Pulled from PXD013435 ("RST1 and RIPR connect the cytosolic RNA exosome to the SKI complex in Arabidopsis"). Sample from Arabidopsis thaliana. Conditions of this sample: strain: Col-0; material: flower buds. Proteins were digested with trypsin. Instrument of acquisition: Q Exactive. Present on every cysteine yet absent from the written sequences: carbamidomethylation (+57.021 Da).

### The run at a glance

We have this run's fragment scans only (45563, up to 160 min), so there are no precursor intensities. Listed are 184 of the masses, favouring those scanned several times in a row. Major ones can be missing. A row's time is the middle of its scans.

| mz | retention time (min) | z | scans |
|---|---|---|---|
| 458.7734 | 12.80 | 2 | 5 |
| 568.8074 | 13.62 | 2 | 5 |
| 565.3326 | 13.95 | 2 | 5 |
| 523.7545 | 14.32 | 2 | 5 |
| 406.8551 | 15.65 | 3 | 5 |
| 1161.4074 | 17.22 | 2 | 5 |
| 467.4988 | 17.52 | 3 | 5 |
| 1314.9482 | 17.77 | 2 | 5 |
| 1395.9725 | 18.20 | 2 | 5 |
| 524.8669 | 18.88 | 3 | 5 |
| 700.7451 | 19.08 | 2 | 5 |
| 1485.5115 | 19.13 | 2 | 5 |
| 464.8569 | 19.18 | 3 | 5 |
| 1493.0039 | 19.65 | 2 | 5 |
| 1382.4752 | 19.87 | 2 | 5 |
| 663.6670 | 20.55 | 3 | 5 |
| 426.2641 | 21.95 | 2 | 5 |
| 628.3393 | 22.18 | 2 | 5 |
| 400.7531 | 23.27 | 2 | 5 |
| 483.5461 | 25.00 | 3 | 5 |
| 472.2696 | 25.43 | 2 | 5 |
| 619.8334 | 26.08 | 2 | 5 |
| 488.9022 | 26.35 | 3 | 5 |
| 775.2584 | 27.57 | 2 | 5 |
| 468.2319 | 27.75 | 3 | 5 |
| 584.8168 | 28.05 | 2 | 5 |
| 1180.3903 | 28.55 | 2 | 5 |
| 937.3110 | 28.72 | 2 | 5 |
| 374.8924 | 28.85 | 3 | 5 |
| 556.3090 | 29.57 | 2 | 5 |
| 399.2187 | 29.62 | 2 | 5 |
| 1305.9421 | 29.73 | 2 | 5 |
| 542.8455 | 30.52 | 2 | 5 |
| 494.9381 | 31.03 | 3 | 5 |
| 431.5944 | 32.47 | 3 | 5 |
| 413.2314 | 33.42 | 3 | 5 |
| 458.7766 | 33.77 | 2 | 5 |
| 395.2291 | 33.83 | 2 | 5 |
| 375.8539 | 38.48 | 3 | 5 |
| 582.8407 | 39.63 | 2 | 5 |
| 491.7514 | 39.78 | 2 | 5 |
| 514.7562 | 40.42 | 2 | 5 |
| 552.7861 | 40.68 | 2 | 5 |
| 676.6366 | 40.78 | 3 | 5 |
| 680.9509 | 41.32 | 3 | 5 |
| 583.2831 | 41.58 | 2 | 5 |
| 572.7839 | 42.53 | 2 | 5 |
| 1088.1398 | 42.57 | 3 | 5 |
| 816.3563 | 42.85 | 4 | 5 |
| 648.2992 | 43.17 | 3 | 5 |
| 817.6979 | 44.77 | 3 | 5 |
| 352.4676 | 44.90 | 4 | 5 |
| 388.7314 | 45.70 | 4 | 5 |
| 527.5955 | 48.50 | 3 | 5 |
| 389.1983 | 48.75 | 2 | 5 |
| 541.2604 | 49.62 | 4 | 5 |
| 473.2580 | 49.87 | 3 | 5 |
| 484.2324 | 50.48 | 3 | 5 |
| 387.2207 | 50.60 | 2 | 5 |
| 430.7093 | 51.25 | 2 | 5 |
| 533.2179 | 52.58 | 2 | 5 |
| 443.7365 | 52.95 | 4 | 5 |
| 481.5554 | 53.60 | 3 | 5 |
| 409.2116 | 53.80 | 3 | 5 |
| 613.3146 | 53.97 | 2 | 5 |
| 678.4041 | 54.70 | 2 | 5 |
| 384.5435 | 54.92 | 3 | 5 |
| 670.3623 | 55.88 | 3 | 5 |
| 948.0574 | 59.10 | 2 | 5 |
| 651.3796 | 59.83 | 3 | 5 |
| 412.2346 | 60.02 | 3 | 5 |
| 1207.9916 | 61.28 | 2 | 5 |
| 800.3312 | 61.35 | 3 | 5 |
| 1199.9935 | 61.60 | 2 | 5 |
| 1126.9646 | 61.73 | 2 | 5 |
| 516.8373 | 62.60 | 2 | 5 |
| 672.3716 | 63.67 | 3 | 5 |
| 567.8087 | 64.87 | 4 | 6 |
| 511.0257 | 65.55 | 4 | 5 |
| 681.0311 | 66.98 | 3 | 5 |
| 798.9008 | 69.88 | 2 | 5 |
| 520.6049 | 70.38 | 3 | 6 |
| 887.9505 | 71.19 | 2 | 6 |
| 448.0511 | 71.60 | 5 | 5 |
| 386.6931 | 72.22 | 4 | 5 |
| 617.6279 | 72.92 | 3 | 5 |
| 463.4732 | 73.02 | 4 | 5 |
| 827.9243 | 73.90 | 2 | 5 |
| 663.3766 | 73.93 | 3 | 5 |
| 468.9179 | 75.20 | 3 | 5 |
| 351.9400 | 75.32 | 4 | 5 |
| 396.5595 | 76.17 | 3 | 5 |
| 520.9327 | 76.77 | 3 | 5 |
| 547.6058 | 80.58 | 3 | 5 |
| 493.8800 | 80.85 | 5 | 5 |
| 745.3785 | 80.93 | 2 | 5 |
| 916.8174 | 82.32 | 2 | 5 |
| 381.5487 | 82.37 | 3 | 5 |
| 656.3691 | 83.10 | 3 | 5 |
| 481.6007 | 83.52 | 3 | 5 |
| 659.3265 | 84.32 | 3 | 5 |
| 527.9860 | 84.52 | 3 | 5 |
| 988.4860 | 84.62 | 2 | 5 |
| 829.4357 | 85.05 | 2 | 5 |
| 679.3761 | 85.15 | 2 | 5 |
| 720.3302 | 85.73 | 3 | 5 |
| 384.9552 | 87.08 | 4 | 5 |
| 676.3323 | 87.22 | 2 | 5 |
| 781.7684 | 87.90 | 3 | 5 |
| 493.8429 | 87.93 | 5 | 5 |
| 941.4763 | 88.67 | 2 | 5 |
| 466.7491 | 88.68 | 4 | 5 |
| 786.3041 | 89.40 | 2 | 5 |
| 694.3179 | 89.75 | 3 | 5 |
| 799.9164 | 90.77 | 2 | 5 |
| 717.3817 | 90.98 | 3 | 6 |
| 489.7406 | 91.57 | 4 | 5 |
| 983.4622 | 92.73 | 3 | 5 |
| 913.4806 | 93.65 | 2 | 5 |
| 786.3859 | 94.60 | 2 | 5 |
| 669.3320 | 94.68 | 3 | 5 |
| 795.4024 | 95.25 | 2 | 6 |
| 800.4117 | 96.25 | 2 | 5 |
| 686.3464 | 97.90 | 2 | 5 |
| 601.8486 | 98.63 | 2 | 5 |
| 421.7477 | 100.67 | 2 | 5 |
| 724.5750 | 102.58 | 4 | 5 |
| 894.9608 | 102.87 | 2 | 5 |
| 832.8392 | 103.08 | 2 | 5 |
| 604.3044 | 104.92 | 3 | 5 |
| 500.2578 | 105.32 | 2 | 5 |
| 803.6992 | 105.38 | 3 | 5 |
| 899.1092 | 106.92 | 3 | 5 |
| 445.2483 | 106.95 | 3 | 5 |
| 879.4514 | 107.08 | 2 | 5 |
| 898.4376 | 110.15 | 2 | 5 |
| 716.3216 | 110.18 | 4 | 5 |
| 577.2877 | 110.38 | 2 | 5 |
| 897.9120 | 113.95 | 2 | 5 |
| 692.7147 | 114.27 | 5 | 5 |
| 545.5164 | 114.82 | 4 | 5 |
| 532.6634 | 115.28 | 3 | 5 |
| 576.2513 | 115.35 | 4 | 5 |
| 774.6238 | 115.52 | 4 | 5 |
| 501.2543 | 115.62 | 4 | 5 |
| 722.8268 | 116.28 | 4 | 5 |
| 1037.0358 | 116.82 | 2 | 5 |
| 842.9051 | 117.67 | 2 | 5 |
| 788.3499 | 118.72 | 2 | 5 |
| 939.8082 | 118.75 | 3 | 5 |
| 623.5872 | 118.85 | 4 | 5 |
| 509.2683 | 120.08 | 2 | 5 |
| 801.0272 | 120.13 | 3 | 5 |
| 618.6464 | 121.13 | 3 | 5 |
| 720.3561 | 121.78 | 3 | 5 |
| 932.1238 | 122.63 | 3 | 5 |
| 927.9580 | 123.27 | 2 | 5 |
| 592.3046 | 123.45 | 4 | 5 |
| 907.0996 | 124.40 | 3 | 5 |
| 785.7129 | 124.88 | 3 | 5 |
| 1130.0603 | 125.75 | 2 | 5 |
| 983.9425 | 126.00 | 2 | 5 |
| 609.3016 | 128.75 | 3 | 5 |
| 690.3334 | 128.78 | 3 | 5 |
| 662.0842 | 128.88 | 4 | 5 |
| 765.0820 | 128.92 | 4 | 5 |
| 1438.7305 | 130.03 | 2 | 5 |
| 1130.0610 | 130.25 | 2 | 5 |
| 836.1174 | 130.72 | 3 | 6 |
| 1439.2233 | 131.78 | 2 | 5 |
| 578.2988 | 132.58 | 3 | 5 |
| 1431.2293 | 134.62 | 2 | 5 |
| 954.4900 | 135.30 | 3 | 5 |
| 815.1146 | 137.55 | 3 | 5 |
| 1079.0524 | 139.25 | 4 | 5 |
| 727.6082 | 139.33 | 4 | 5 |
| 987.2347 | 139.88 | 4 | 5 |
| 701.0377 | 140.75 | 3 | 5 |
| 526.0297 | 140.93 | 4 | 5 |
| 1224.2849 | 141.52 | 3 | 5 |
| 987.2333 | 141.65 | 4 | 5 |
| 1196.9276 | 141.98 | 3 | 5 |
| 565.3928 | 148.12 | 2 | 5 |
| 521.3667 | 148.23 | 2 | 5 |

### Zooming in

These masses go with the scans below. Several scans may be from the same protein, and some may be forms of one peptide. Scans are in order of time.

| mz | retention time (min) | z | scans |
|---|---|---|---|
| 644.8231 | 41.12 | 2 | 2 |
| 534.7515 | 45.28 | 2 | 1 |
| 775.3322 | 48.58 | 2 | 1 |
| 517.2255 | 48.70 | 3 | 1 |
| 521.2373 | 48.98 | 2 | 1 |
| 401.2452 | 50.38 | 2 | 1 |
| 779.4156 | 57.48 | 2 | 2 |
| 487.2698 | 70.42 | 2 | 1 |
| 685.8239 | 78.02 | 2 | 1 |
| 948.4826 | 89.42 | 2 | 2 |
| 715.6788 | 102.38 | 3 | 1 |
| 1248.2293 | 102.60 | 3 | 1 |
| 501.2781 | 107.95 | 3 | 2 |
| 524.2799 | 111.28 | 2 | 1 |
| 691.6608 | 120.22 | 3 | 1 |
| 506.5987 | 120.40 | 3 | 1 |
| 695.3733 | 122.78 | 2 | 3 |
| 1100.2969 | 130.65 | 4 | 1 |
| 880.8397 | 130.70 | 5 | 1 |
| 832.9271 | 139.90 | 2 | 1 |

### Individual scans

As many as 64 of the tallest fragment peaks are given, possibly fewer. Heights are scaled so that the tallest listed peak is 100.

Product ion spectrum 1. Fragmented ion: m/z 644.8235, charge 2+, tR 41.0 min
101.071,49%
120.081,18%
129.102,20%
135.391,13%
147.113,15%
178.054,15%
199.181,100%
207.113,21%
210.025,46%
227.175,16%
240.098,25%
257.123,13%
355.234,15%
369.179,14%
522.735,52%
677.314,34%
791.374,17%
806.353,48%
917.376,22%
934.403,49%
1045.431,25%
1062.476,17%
Interpreted peaks: 147.113 [y1+ +K], 677.314 [y6+], 806.353 [y7+ +E], 934.403 [y8+ +Q], 1062.476 [y9+ +Q], 227.175 [b2+ +LL], 355.234 [b3+ +Q], 129.102 [y1-H2O+], 917.376 [y8-NH3+], 1045.431 [y9-NH3+], 522.735 [y9-H2O++], 199.181 [a2+], 257.123 [internal-QQ], 101.071 [immonium Q]
Proposed peptide: LLQQEAEENSK, 0.99

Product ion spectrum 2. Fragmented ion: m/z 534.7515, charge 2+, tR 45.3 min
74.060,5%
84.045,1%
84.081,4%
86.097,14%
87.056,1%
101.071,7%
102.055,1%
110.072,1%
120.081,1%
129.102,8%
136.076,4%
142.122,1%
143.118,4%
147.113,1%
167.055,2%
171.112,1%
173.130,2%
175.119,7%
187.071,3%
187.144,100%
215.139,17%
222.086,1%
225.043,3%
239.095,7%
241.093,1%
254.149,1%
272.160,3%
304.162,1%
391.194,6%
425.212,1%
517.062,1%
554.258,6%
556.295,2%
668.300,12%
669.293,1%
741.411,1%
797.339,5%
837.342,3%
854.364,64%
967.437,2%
Interpreted peaks: 175.119 [y1+ +R], 304.162 [y2+ +E], 391.194 [y3+ +S], 554.258 [y4+ +Y], 668.300 [y5+ +N], 797.339 [y6+ +E], 854.364 [y7+ +G], 215.139 [b2+ +TL], 272.160 [b3+ +G], 837.342 [y7-NH3+], 254.149 [b3-H2O+], 74.060 [a1+], 187.144 [a2+], 143.118 [internal-LG-CO], 171.112 [internal-LG], 187.071 [internal-GE], 84.045 [immonium E-H2O], 86.097 [immonium L/I], 87.056 [immonium N], 102.055 [immonium E], 136.076 [immonium Y]
Proposed peptide: TLGENYSER, 0.99

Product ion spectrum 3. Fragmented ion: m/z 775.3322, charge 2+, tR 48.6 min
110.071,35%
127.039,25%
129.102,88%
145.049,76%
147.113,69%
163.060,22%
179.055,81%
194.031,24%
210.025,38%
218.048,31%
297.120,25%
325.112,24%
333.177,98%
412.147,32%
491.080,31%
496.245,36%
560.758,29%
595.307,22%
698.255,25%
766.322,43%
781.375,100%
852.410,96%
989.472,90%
Interpreted peaks: 147.113 [y1+ +K], 333.177 [y3+ +GE], 496.245 [y4+ +Y], 595.307 [y5+ +V], 781.375 [y7+ +GE], 852.410 [y8+ +A], 989.472 [y9+ +H], 560.758 [y10++ +M], 698.255 [b6+], 129.102 [y1-H2O+], 297.120 [b3-H2O+], 412.147 [b4-H2O+], 766.322 [prec-H2O++], 110.071 [immonium H]
Proposed peptide: EANDMHAGEVYGEK, 0.99

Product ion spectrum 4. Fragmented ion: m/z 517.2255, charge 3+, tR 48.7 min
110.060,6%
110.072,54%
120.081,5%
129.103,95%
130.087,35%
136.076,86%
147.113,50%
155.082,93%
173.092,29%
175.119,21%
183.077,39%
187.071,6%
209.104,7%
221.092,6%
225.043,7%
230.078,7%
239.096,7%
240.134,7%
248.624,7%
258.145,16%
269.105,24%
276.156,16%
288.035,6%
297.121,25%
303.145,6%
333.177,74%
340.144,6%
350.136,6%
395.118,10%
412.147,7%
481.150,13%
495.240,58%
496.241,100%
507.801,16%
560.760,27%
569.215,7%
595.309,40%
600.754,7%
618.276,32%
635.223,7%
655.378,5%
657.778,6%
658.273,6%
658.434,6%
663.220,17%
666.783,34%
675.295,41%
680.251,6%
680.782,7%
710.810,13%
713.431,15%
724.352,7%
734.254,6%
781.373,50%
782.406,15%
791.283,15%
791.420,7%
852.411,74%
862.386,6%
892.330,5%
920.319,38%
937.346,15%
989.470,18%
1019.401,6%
The same neutral mass as scan 3, in a different charge state and at about the same time. The peaks in common include that scan's y1+, y3+, y4+, y5+, y7+, y8+, y9+ and y10++.
Interpreted peaks: 147.113 [y1+ +K], 276.156 [y2+ +E], 333.177 [y3+ +G], 496.241 [y4+ +Y], 248.624 [y4++], 595.309 [y5+ +V], 724.352 [y6+ +E], 781.373 [y7+ +G], 852.411 [y8+ +A], 989.470 [y9+ +H], 495.240 [y9++], 560.760 [y10++ +M], 618.276 [y11++ +D], 675.295 [y12++ +N], 710.810 [y13++ +A], 129.103 [y1-H2O+], 130.087 [y1-NH3+], 258.145 [y2-H2O+], 666.783 [y12-NH3++], 183.077 [b2-H2O+], 297.121 [b3-H2O+], 412.147 [b4-H2O+], 680.251 [b6-H2O+], 937.346 [b9-H2O+], 173.092 [a2+], 187.071 [internal-GE], 209.104 [internal-HA], 221.092 [internal-YG], 230.078 [internal-ND], 269.105 [internal-MH], 340.144 [internal-MHA], 350.136 [internal-YGE], 110.072 [immonium H], 136.076 [immonium Y]
Proposed peptide: EANDMHAGEVYGEK, 0.99

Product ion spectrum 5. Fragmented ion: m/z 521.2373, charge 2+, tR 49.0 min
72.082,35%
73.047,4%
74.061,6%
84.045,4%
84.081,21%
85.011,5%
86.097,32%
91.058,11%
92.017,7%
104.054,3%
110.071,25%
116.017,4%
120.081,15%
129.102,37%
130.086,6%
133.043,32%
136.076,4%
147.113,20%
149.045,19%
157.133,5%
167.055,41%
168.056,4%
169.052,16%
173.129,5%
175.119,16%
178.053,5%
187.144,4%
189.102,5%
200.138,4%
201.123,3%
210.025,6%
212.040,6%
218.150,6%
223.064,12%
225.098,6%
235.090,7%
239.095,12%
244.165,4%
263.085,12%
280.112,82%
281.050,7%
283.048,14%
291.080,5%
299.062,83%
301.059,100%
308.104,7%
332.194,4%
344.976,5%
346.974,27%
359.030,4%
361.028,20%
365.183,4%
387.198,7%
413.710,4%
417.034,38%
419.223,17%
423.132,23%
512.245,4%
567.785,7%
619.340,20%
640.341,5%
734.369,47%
Interpreted peaks: 147.113 [y1+ +K], 218.150 [y2+ +A], 332.194 [y3+ +N], 419.223 [y4+ +S], 619.340 [y6+ +VT], 734.369 [y7+ +D], 308.104 [b2+ +CF], 423.132 [b3+ +D], 129.102 [y1-H2O+], 130.086 [y1-NH3+], 200.138 [y2-H2O+], 201.123 [y2-NH3+], 133.043 [a1+], 280.112 [a2+], 72.082 [immonium V], 74.061 [immonium T], 84.081 [immonium K-NH3], 120.081 [immonium F]
Proposed peptide: CFDVTSNAK, 0.99

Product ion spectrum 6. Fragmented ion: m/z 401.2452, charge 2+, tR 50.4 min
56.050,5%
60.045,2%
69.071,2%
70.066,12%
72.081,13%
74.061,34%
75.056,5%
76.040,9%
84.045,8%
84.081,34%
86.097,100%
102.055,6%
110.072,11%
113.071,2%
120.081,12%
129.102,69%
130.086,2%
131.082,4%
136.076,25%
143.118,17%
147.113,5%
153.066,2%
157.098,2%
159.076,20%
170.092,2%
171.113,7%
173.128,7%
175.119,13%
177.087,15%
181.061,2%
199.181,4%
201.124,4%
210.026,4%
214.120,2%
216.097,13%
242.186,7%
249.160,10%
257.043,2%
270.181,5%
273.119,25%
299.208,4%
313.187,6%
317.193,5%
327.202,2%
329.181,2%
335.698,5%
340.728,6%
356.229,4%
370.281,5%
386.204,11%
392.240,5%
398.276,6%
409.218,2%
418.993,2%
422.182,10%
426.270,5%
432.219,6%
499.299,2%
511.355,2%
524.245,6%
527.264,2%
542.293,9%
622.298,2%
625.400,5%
Interpreted peaks: 76.040 [y1+ +G], 177.087 [y2+ +T], 242.186 [b2+ +LK], 299.208 [b3+ +G], 398.276 [b4+ +V], 511.355 [b5+ +L], 625.400 [b7+ +GG], 159.076 [y2-H2O+], 216.097 [y3-H2O+], 273.119 [y4-H2O+], 386.204 [y5-H2O+], 542.293 [y7-H2O+], 335.698 [y8-H2O++], 370.281 [a4+], 392.240 [prec-H2O++], 270.181 [internal-GVL], 327.202 [internal-GVLG], 329.181 [internal-LGGT], 72.081 [immonium V], 74.061 [immonium T], 84.081 [immonium K-NH3], 86.097 [immonium L/I]
Proposed peptide: LKGVLGGTG, 0.99

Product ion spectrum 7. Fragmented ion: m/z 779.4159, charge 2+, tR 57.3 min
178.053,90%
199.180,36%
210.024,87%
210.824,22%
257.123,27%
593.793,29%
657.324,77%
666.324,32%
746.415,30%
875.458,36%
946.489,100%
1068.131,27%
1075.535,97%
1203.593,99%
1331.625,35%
Against scan 1, the neutral mass is about 269.18 Da heavier. Moved by the same mass: scan 1's y6+ to 946.489 (y8+ here), y7+ to 1075.535 (y9+ here), y8+ to 1203.593 (y10+ here).
Interpreted peaks: 746.415 [y6+], 875.458 [y7+ +E], 946.489 [y8+ +A], 1075.535 [y9+ +E], 1203.593 [y10+ +Q], 666.324 [y11++ +Q], 593.793 [y10-NH3++], 657.324 [y11-H2O++], 199.180 [a2+], 257.123 [internal-QQ]
Proposed peptide: LLQQEAEENSKLR, 0.99

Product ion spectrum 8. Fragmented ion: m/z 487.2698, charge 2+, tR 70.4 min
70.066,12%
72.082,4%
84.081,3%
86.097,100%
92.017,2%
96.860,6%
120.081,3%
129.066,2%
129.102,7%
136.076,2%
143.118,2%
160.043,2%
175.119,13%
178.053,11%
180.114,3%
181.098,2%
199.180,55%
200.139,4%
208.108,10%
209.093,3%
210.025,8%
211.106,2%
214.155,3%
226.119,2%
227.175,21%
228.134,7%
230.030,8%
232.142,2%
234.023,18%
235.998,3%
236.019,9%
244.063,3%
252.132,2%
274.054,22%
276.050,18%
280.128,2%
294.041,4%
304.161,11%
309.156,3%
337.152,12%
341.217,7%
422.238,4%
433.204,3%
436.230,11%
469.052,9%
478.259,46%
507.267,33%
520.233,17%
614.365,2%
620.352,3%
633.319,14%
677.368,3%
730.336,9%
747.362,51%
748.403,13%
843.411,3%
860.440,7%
Interpreted peaks: 175.119 [y1+ +R], 304.161 [y2+ +E], 433.204 [y3+ +E], 520.233 [y4+ +S], 633.319 [y5+ +L], 747.362 [y6+ +N], 860.440 [y7+ +L], 227.175 [b2+ +LL], 341.217 [b3+ +N], 730.336 [y6-NH3+], 843.411 [y7-NH3+], 199.180 [a2+], 478.259 [prec-H2O++], 200.139 [internal-LN-CO], 228.134 [internal-LN], 86.097 [immonium L/I]
Proposed peptide: LLNLSEER, 0.99

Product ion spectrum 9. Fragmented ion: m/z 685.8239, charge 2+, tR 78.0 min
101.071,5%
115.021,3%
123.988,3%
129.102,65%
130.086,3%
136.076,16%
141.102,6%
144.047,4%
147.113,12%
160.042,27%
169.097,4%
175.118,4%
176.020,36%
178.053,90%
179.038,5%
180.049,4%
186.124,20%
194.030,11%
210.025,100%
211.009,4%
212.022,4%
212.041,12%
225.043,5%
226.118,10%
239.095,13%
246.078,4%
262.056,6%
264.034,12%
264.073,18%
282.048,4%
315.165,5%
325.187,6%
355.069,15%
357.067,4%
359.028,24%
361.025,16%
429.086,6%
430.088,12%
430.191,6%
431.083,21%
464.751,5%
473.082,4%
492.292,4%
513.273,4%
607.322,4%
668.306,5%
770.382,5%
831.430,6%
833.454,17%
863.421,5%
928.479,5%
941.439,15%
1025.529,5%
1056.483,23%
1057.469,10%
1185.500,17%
Interpreted peaks: 175.118 [y1+ +R], 492.292 [y4+ +LFG], 607.322 [y5+ +D], 770.382 [y6+ +Y], 941.439 [y8+ +GN], 1056.483 [y9+ +N[Deamidated]], 1185.500 [y10+ +E], 186.124 [b2+ +GK], 315.165 [b3+ +E], 430.191 [b4+ +N[Deamidated]], 169.097 [b2-NH3+], 136.076 [immonium Y]
Proposed peptide: GKEN[Deamidated]GNYDLFGR, 0.99

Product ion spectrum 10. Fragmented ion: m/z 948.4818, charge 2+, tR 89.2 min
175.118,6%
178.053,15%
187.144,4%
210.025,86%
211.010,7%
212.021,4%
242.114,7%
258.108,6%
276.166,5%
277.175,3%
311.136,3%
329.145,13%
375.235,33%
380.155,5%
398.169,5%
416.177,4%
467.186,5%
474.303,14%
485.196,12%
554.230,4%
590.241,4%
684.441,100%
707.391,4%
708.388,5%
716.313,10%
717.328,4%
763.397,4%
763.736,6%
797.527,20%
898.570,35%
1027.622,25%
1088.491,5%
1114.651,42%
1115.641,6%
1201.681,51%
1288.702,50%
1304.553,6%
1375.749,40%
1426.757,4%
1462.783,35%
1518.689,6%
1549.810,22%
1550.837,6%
Interpreted peaks: 175.118 [y1+ +R], 276.166 [y2+ +T], 375.235 [y3+ +V], 474.303 [y4+ +V], 684.441 [y6+ +PL], 797.527 [y7+ +L], 898.570 [y8+ +T], 1027.622 [y9+ +E], 1114.651 [y10+ +S], 1201.681 [y11+ +S], 1288.702 [y12+ +S], 1375.749 [y13+ +S], 1462.783 [y14+ +S], 1549.810 [y15+ +S], 242.114 [b3-H2O+], 329.145 [b4-H2O+], 416.177 [b5-H2O+], 590.241 [b7-H2O+]
Proposed peptide: ASTSSSSSSSETLPLVVTR, 0.99

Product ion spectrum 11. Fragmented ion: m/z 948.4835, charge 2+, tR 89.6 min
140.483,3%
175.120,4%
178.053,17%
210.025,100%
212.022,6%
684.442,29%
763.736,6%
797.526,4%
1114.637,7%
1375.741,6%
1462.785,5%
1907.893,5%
Same precursor as scan 10 and at about the same time. Shared peaks include that scan's y1+, y6+, y7+, y10+, y13+ and y14+.
Interpreted peaks: 175.120 [y1+ +R], 684.442 [y6+], 797.526 [y7+ +L], 1114.637 [y10+ +SET], 1375.741 [y13+ +SSS], 1462.785 [y14+ +S]
Proposed peptide: ASTSSSSSSSETLPLVVTR, 0.90

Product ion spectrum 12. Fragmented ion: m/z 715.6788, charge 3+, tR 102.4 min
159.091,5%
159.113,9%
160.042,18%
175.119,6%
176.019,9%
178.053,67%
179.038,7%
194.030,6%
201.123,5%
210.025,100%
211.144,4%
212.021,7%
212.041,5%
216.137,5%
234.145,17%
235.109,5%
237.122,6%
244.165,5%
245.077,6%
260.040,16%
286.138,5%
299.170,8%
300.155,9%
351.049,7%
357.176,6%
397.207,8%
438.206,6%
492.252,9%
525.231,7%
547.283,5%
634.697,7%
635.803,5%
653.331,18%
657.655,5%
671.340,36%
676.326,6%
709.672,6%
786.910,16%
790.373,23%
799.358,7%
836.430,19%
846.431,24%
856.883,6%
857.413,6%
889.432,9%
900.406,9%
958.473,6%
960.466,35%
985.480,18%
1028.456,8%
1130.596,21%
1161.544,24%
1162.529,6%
Interpreted peaks: 175.119 [y1+ +R], 547.283 [y5+], 676.326 [y6+ +E], 846.431 [y8+ +GL], 492.252 [y9++ +H], 985.480 [y18++], 1161.544 [b11+], 856.883 [b16++], 790.373 [b15-H2O++], 709.672 [prec-NH3+++]
Proposed peptide: SSGSISEREVEHGLEDVASR isolated at M+1, 0.90

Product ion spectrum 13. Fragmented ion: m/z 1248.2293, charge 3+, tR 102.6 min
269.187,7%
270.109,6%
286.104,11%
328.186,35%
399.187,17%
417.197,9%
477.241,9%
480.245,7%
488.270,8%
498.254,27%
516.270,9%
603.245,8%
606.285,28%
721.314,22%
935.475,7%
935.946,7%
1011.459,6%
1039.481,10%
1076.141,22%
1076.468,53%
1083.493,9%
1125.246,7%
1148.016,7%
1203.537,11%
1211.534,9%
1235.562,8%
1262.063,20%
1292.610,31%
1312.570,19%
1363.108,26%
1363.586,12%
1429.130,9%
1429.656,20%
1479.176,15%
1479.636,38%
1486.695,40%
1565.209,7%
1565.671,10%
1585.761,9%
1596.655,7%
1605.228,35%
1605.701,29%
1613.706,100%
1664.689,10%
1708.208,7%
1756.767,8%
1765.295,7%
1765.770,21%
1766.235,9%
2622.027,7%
Interpreted peaks: 477.241 [y4+], 606.285 [y5+ +E], 721.314 [y6+ +D], 1235.562 [y11+], 1292.610 [y12+ +G], 1429.656 [y13+ +H], 1486.695 [y14+ +G], 1585.761 [y15+ +V], 1011.459 [y18++ +CFE], 1083.493 [y20++ +GS], 1211.534 [y22++ +QQ], 1262.063 [y23++ +T], 1312.570 [y24++ +T], 1363.108 [y25++ +T], 1479.176 [y27++ +TM], 1613.706 [y30++ +PGD], 328.186 [b3+ +LVD], 516.270 [b5+ +ST], 1756.767 [y33-NH3++], 498.254 [b5-H2O+], 488.270 [a5+], 270.109 [internal-PGD], 603.245 [internal-PGDTMT]
Proposed peptide: LVDSTPGDTMTTTQQGSCFEVGHGSTNLVDETSNR isolated at M+1, 0.99

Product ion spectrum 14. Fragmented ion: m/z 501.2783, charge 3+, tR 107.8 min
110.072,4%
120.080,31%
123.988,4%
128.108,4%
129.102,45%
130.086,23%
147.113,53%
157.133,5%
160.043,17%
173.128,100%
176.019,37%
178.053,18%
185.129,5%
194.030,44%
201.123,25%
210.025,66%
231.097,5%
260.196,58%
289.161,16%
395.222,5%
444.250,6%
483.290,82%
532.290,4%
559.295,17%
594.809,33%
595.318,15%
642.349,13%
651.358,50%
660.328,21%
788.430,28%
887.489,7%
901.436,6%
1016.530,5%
Interpreted peaks: 289.161 [y2+ +NR], 660.328 [y5+ +ELE], 788.430 [y6+ +K], 887.489 [y7+ +V], 444.250 [y7++], 1016.530 [y8+ +E], 559.295 [y9++ +T], 594.809 [y10++ +A], 651.358 [y11++ +L], 201.123 [b2+ +SI], 642.349 [y11-H2O++], 173.128 [a2+]
Proposed peptide: SILATEVKELENR, 0.99

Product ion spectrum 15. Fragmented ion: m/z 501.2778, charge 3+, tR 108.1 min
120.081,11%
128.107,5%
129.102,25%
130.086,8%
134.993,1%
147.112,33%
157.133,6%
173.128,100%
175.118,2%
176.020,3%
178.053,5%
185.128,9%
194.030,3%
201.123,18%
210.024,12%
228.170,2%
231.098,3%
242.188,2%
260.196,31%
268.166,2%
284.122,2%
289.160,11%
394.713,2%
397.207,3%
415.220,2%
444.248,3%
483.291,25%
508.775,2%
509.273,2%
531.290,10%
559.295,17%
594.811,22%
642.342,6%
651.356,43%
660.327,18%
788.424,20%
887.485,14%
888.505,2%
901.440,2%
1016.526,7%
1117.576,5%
The same precursor as scan 14 and at about the same time. The peaks in common include scan 14's y5+, y6+, y7+, y7++, y8+, y9++, y10++ and y11++.
Interpreted peaks: 175.118 [y1+ +R], 289.160 [y2+ +N], 531.290 [y4+ +LE], 660.327 [y5+ +E], 788.424 [y6+ +K], 394.713 [y6++], 887.485 [y7+ +V], 444.248 [y7++], 1016.526 [y8+ +E], 508.775 [y8++], 1117.576 [y9+ +T], 559.295 [y9++], 594.811 [y10++ +A], 651.356 [y11++ +L], 201.123 [b2+ +SI], 642.342 [y11-H2O++], 173.128 [a2+], 157.133 [internal-LA-CO], 185.128 [internal-LA], 228.170 [internal-VK], 231.098 [internal-TE], 509.273 [y8++ M+1]
Proposed peptide: SILATEVKELENR, 0.99

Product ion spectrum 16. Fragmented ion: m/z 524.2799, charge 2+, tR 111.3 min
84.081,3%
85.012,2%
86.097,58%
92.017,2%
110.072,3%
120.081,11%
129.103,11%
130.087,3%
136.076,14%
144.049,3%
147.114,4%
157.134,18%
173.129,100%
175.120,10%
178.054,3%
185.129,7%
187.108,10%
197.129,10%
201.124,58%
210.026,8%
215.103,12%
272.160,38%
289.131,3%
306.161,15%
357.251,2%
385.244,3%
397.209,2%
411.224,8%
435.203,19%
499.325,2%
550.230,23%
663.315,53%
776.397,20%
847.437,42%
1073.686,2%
Interpreted peaks: 175.120 [y1+ +R], 306.161 [y2+ +M], 435.203 [y3+ +E], 550.230 [y4+ +D], 663.315 [y5+ +L], 776.397 [y6+ +I], 847.437 [y7+ +A], 201.124 [b2+ +SL], 272.160 [b3+ +A], 385.244 [b4+ +I], 289.131 [y2-NH3+], 173.129 [a2+], 357.251 [a4+], 157.134 [internal-LA-CO], 185.129 [internal-LA], 86.097 [immonium L/I]
Proposed peptide: SLAILDEMR, 0.99

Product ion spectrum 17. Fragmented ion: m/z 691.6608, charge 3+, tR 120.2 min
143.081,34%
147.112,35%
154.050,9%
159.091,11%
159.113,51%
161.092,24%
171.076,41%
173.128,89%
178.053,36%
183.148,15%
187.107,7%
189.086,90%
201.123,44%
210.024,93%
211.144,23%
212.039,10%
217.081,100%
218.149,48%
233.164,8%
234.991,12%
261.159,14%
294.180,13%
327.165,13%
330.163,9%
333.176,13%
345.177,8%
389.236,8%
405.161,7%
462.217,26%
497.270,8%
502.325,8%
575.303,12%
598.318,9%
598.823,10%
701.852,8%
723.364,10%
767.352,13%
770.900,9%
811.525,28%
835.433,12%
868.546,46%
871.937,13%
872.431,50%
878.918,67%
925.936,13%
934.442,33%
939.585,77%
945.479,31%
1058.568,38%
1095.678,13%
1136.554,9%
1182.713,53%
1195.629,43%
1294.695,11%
Interpreted peaks: 147.112 [y1+ +K], 218.149 [y2+ +A], 333.176 [y3+ +D], 462.217 [y4+ +E], 575.303 [y5+ +I], 945.479 [y8+ +EQI], 1058.568 [y9+ +L], 1195.629 [y10+ +H], 598.318 [y10++], 1294.695 [y11+ +V], 878.918 [y15++], 189.086 [b2+ +ST], 201.123 [y2-NH3+], 934.442 [y16-NH3++], 171.076 [b2-H2O+], 161.092 [a2+], 598.823 [y10++ M+1]
Proposed peptide: STQGCNMVHLEQIIEDAK, 0.99
Another precursor seems to contribute: TVSGVAGPLVILEK (2+), giving 345.177 [b4+], 389.236 [y3+], 502.325 [y4+], 811.525 [y7+], 868.546 [y8+], 939.585 [y9+], 1095.678 [y11+]

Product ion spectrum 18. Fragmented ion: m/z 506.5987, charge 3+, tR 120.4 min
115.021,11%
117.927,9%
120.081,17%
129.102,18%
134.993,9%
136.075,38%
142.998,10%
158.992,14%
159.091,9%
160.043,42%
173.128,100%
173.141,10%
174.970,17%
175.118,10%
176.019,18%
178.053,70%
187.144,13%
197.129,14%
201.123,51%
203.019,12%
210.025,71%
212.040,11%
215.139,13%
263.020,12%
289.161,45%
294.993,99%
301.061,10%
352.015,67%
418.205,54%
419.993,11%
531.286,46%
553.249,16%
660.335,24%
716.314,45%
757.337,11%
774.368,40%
Interpreted peaks: 175.118 [y1+ +R], 289.161 [y2+ +N], 418.205 [y3+ +E], 531.286 [y4+ +L], 660.335 [y5+ +E], 774.368 [y6+ +N], 201.123 [b2+ +SI], 757.337 [y6-NH3+], 173.128 [a2+]
Proposed peptide: SILTTEVNELENR, 0.99

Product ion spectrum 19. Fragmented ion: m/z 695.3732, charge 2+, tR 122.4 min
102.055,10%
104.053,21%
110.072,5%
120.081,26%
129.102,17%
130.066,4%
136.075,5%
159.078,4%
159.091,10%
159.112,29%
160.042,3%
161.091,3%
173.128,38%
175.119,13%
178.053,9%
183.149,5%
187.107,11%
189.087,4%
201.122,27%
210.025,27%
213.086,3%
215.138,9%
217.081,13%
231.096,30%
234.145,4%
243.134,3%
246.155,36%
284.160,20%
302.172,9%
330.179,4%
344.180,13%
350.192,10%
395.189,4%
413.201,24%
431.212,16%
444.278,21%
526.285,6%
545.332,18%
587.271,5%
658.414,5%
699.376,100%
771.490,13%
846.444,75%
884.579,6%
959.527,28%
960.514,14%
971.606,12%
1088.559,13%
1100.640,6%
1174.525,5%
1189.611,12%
Interpreted peaks: 175.119 [y1+ +R], 246.155 [y2+ +A], 699.376 [y6+], 350.192 [y6++], 846.444 [y7+ +F], 959.527 [y8+ +I], 1189.611 [y10+ +TE], 201.122 [b2+ +SL], 302.172 [b3+ +T], 431.212 [b4+ +E], 284.160 [b3-H2O+], 413.201 [b4-H2O+], 526.285 [b5-H2O+], 173.128 [a2+], 213.086 [internal-TE-H2O], 215.138 [internal-LT], 231.096 [internal-TE], 243.134 [internal-EI], 344.180 [internal-LTE], 102.055 [immonium E], 120.081 [immonium F]
Proposed peptide: SLTEIFPQIDAR, 0.75 / SLTELFPQIDAR, 0.25
These differ only by I and L, which have the same mass.

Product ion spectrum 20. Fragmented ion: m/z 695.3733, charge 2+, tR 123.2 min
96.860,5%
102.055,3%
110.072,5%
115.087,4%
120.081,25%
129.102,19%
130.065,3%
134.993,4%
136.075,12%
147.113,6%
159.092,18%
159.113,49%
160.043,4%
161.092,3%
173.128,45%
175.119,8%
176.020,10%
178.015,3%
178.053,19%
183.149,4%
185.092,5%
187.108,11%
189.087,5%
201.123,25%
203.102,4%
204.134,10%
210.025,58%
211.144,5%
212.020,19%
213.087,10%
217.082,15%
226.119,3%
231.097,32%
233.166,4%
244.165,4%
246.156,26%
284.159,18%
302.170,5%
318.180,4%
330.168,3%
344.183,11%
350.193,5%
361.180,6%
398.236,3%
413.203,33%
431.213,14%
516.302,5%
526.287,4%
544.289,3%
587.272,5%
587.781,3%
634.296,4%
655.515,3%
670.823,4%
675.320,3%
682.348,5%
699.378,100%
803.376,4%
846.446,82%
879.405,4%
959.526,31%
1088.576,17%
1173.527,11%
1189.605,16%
Interpreted peaks: 175.119 [y1+ +R], 246.156 [y2+ +A], 361.180 [y3+ +D], 699.378 [y6+ +PQI], 350.193 [y6++], 846.446 [y7+ +F], 959.526 [y8+ +I], 1088.576 [y9+ +E], 1189.605 [y10+ +T], 201.123 [b2+ +SL], 302.170 [b3+ +T], 431.213 [b4+ +E], 544.289 [b5+ +I], 682.348 [y6-NH3+], 284.159 [b3-H2O+], 413.203 [b4-H2O+], 526.287 [b5-H2O+], 173.128 [a2+], 516.302 [a5+], 203.102 [internal-TE-CO], 213.087 [internal-TE-H2O], 226.119 [internal-PQ], 231.097 [internal-TE], 344.183 [internal-LTE], 102.055 [immonium E], 120.081 [immonium F]
Proposed peptide: SLTEIFPQIDAR, 0.75 / SLTELFPQIDAR, 0.25
These differ only by I and L, which have the same mass.

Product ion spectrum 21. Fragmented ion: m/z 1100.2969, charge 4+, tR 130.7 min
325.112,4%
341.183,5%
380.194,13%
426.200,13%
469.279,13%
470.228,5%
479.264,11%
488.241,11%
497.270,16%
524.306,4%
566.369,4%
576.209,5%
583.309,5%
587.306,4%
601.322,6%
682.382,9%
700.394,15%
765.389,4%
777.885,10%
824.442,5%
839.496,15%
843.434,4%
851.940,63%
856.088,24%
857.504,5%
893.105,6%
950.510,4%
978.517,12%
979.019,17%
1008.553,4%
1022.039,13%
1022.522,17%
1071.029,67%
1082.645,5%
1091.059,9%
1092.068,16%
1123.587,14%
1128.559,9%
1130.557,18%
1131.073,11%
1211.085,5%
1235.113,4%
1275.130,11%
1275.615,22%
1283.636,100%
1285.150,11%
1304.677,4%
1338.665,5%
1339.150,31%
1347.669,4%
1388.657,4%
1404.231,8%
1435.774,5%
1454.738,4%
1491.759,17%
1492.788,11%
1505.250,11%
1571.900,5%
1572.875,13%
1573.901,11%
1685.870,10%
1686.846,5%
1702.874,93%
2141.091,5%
Interpreted peaks: 1022.522 [y17++], 2141.091 [y18+ +P], 1071.029 [y18++], 1128.559 [y19++ +D], 1235.113 [y21++ +NV], 1283.636 [y22++ +P], 856.088 [y22+++], 1347.669 [y23++ +Q], 1404.231 [y24++ +L], 1454.738 [y25++ +T], 1505.250 [y26++ +T], 488.241 [b5+], 601.322 [b6+ +L], 700.394 [b7+ +V], 1275.615 [b12+], 1388.657 [b13+ +L], 1275.130 [y22-NH3++], 1338.665 [y23-H2O++], 1339.150 [y23-NH3++], 470.228 [b5-H2O+], 583.309 [b6-H2O+], 682.382 [b7-H2O+], 1685.870 [b16-H2O+], 1686.846 [b16-NH3+], 426.200 [internal-PNVD]
Proposed peptide: ALSTDLVSNMNELTTLQPNVDPDVCHKDLESEEIQSVKK isolated at M+1, 0.85 / another sequence or form, 0.15

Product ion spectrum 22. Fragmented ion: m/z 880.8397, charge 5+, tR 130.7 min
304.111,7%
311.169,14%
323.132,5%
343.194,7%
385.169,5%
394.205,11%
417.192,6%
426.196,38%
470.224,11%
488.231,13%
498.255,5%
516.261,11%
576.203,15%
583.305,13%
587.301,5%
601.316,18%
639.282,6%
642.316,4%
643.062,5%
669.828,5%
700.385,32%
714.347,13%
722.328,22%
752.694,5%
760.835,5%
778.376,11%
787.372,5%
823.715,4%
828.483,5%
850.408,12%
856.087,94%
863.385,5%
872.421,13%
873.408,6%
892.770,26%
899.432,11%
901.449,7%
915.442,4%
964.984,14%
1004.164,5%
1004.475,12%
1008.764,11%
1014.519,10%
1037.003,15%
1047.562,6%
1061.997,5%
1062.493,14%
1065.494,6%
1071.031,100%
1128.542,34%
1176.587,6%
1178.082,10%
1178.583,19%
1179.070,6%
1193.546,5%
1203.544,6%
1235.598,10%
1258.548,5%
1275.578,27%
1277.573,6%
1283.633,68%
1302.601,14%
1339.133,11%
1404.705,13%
Interpreted peaks: 1047.562 [y9+], 1176.587 [y10+ +E], 1404.705 [y12+ +DL], 915.442 [y15++ +CHK], 964.984 [y16++ +V], 1071.031 [y18++ +PD], 714.347 [y18+++], 1128.542 [y19++ +D], 752.694 [y19+++], 1178.082 [y20++ +V], 823.715 [y21+++ +N], 1283.633 [y22++ +P], 856.087 [y22+++], 488.231 [b5+], 601.316 [b6+ +L], 700.385 [b7+ +V], 901.449 [b9+ +SN], 1275.578 [b12+ +MNE], 1062.493 [y18-NH3++], 1339.133 [y23-NH3++], 470.224 [b5-H2O+], 583.305 [b6-H2O+], 1258.548 [b12-NH3+], 304.111 [internal-STD], 311.169 [internal-PNV], 343.194 [internal-TLQ], 417.192 [internal-LSTD], 426.196 [internal-PNVD], 1178.583 [y20++ M+1]
Proposed peptide: ALSTDLVSNMNELTTLQPNVDPDVCHKDLESEEIQSVKK isolated at M+3, 0.85 / another sequence or form, 0.15

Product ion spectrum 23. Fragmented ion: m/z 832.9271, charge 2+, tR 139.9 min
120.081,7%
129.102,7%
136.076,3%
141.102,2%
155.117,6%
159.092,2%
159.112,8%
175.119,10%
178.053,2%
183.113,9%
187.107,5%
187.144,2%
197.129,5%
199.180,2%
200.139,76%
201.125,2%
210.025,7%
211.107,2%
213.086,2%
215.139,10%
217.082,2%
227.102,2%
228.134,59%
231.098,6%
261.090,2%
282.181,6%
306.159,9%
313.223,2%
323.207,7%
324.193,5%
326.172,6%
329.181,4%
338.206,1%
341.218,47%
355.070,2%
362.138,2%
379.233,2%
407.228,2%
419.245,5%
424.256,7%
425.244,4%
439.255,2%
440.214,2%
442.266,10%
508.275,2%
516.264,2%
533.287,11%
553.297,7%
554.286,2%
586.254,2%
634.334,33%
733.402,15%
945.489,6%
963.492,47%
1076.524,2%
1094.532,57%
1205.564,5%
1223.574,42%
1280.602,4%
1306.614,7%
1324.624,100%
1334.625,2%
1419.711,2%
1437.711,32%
Interpreted peaks: 175.119 [y1+ +R], 306.159 [y2+ +M], 419.245 [y3+ +I], 533.287 [y4+ +N], 634.334 [y5+ +T], 733.402 [y6+ +V], 963.492 [y8+ +ET], 1094.532 [y9+ +M], 1223.574 [y10+ +E], 1324.624 [y11+ +T], 1437.711 [y12+ +L], 228.134 [b2+ +NL], 341.218 [b3+ +L], 442.266 [b4+ +T], 516.264 [y4-NH3+], 945.489 [y8-H2O+], 1076.524 [y9-H2O+], 1205.564 [y10-H2O+], 1306.614 [y11-H2O+], 211.107 [b2-NH3+], 323.207 [b3-H2O+], 324.193 [b3-NH3+], 424.256 [b4-H2O+], 425.244 [b4-NH3+], 553.297 [b5-H2O+], 554.286 [b5-NH3+], 200.139 [a2+], 313.223 [a3+], 183.113 [internal-TV-H2O], 187.144 [internal-LT-CO], 197.129 [internal-LT-H2O], 201.125 [internal-TV], 213.086 [internal-TE-H2O], 215.139 [internal-LT], 231.098 [internal-TE], 261.090 [internal-EM], 329.181 [internal-TNI], 362.138 [internal-TEM]
Proposed peptide: NLLTEMETVTNIMR, 0.90

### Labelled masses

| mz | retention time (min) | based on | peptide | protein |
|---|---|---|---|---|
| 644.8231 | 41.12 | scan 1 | LLQQEAEENSK | ELKS/Rab6-interacting/CAST family protein (Q9ZVT0) |
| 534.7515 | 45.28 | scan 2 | TLGENYSER | PHB2 |
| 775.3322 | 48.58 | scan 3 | EANDMHAGEVYGEK | ELKS/Rab6-interacting/CAST family protein (Q9ZVT0) |
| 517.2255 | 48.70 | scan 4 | EANDMHAGEVYGEK | ELKS/Rab6-interacting/CAST family protein (Q9ZVT0) |
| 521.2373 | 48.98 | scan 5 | CFDVTSNAK | ELKS/Rab6-interacting/CAST family protein (Q9ZVT0) |
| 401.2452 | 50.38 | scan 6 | LKGVLGGTG | GLP1 |
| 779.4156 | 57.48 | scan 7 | LLQQEAEENSKLR | ELKS/Rab6-interacting/CAST family protein (Q9ZVT0) |
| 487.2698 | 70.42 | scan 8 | LLNLSEER | ELKS/Rab6-interacting/CAST family protein (Q9ZVT0) |
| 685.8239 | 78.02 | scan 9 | GKEN[Deamidated]GNYDLFGR | ELKS/Rab6-interacting/CAST family protein (Q9ZVT0) |
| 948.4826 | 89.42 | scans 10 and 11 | ASTSSSSSSSETLPLVVTR | ELKS/Rab6-interacting/CAST family protein (Q9ZVT0) |
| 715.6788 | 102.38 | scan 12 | SSGSISEREVEHGLEDVASR isolated at M+1 | ELKS/Rab6-interacting/CAST family protein (Q9ZVT0) |
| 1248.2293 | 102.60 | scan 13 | LVDSTPGDTMTTTQQGSCFEVGHGSTNLVDETSNR isolated at M+1 | ELKS/Rab6-interacting/CAST family protein (Q9ZVT0) |
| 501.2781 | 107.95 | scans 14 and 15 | SILATEVKELENR | ELKS/Rab6-interacting/CAST family protein (Q9ZVT0) |
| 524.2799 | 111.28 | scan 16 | SLAILDEMR | ELKS/Rab6-interacting/CAST family protein (Q9ZVT0) |
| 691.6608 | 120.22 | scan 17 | STQGCNMVHLEQIIEDAK | a variant or close relative of ELKS/Rab6-interacting/CAST family protein (Q9ZVT0) |
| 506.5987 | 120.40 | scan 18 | SILTTEVNELENR | a variant or close relative of ELKS/Rab6-interacting/CAST family protein (Q9ZVT0) |
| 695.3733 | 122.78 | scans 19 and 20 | SLTEIFPQIDAR (I or L uncertain) | ELKS/Rab6-interacting/CAST family protein (Q9ZVT0) |
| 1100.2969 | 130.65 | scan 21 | ALSTDLVSNMNELTTLQPNVDPDVCHKDLESEEIQSVKK isolated at M+1 | ELKS/Rab6-interacting/CAST family protein (Q9ZVT0) |
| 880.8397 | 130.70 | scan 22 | ALSTDLVSNMNELTTLQPNVDPDVCHKDLESEEIQSVKK isolated at M+3 | ELKS/Rab6-interacting/CAST family protein (Q9ZVT0) |
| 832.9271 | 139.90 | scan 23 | NLLTEMETVTNIMR | ELKS/Rab6-interacting/CAST family protein (Q9ZVT0) |

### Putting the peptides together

- Scans 1, 3, 4, 5, 7, 8, 9, 10, 11, 12, 13, 14, 15, 16, 17, 18, 19, 20, 21, 22 and 23: 16 peptides of ELKS/Rab6-interacting/CAST family protein (At1g03290, Q9ZVT0) or of its close relatives.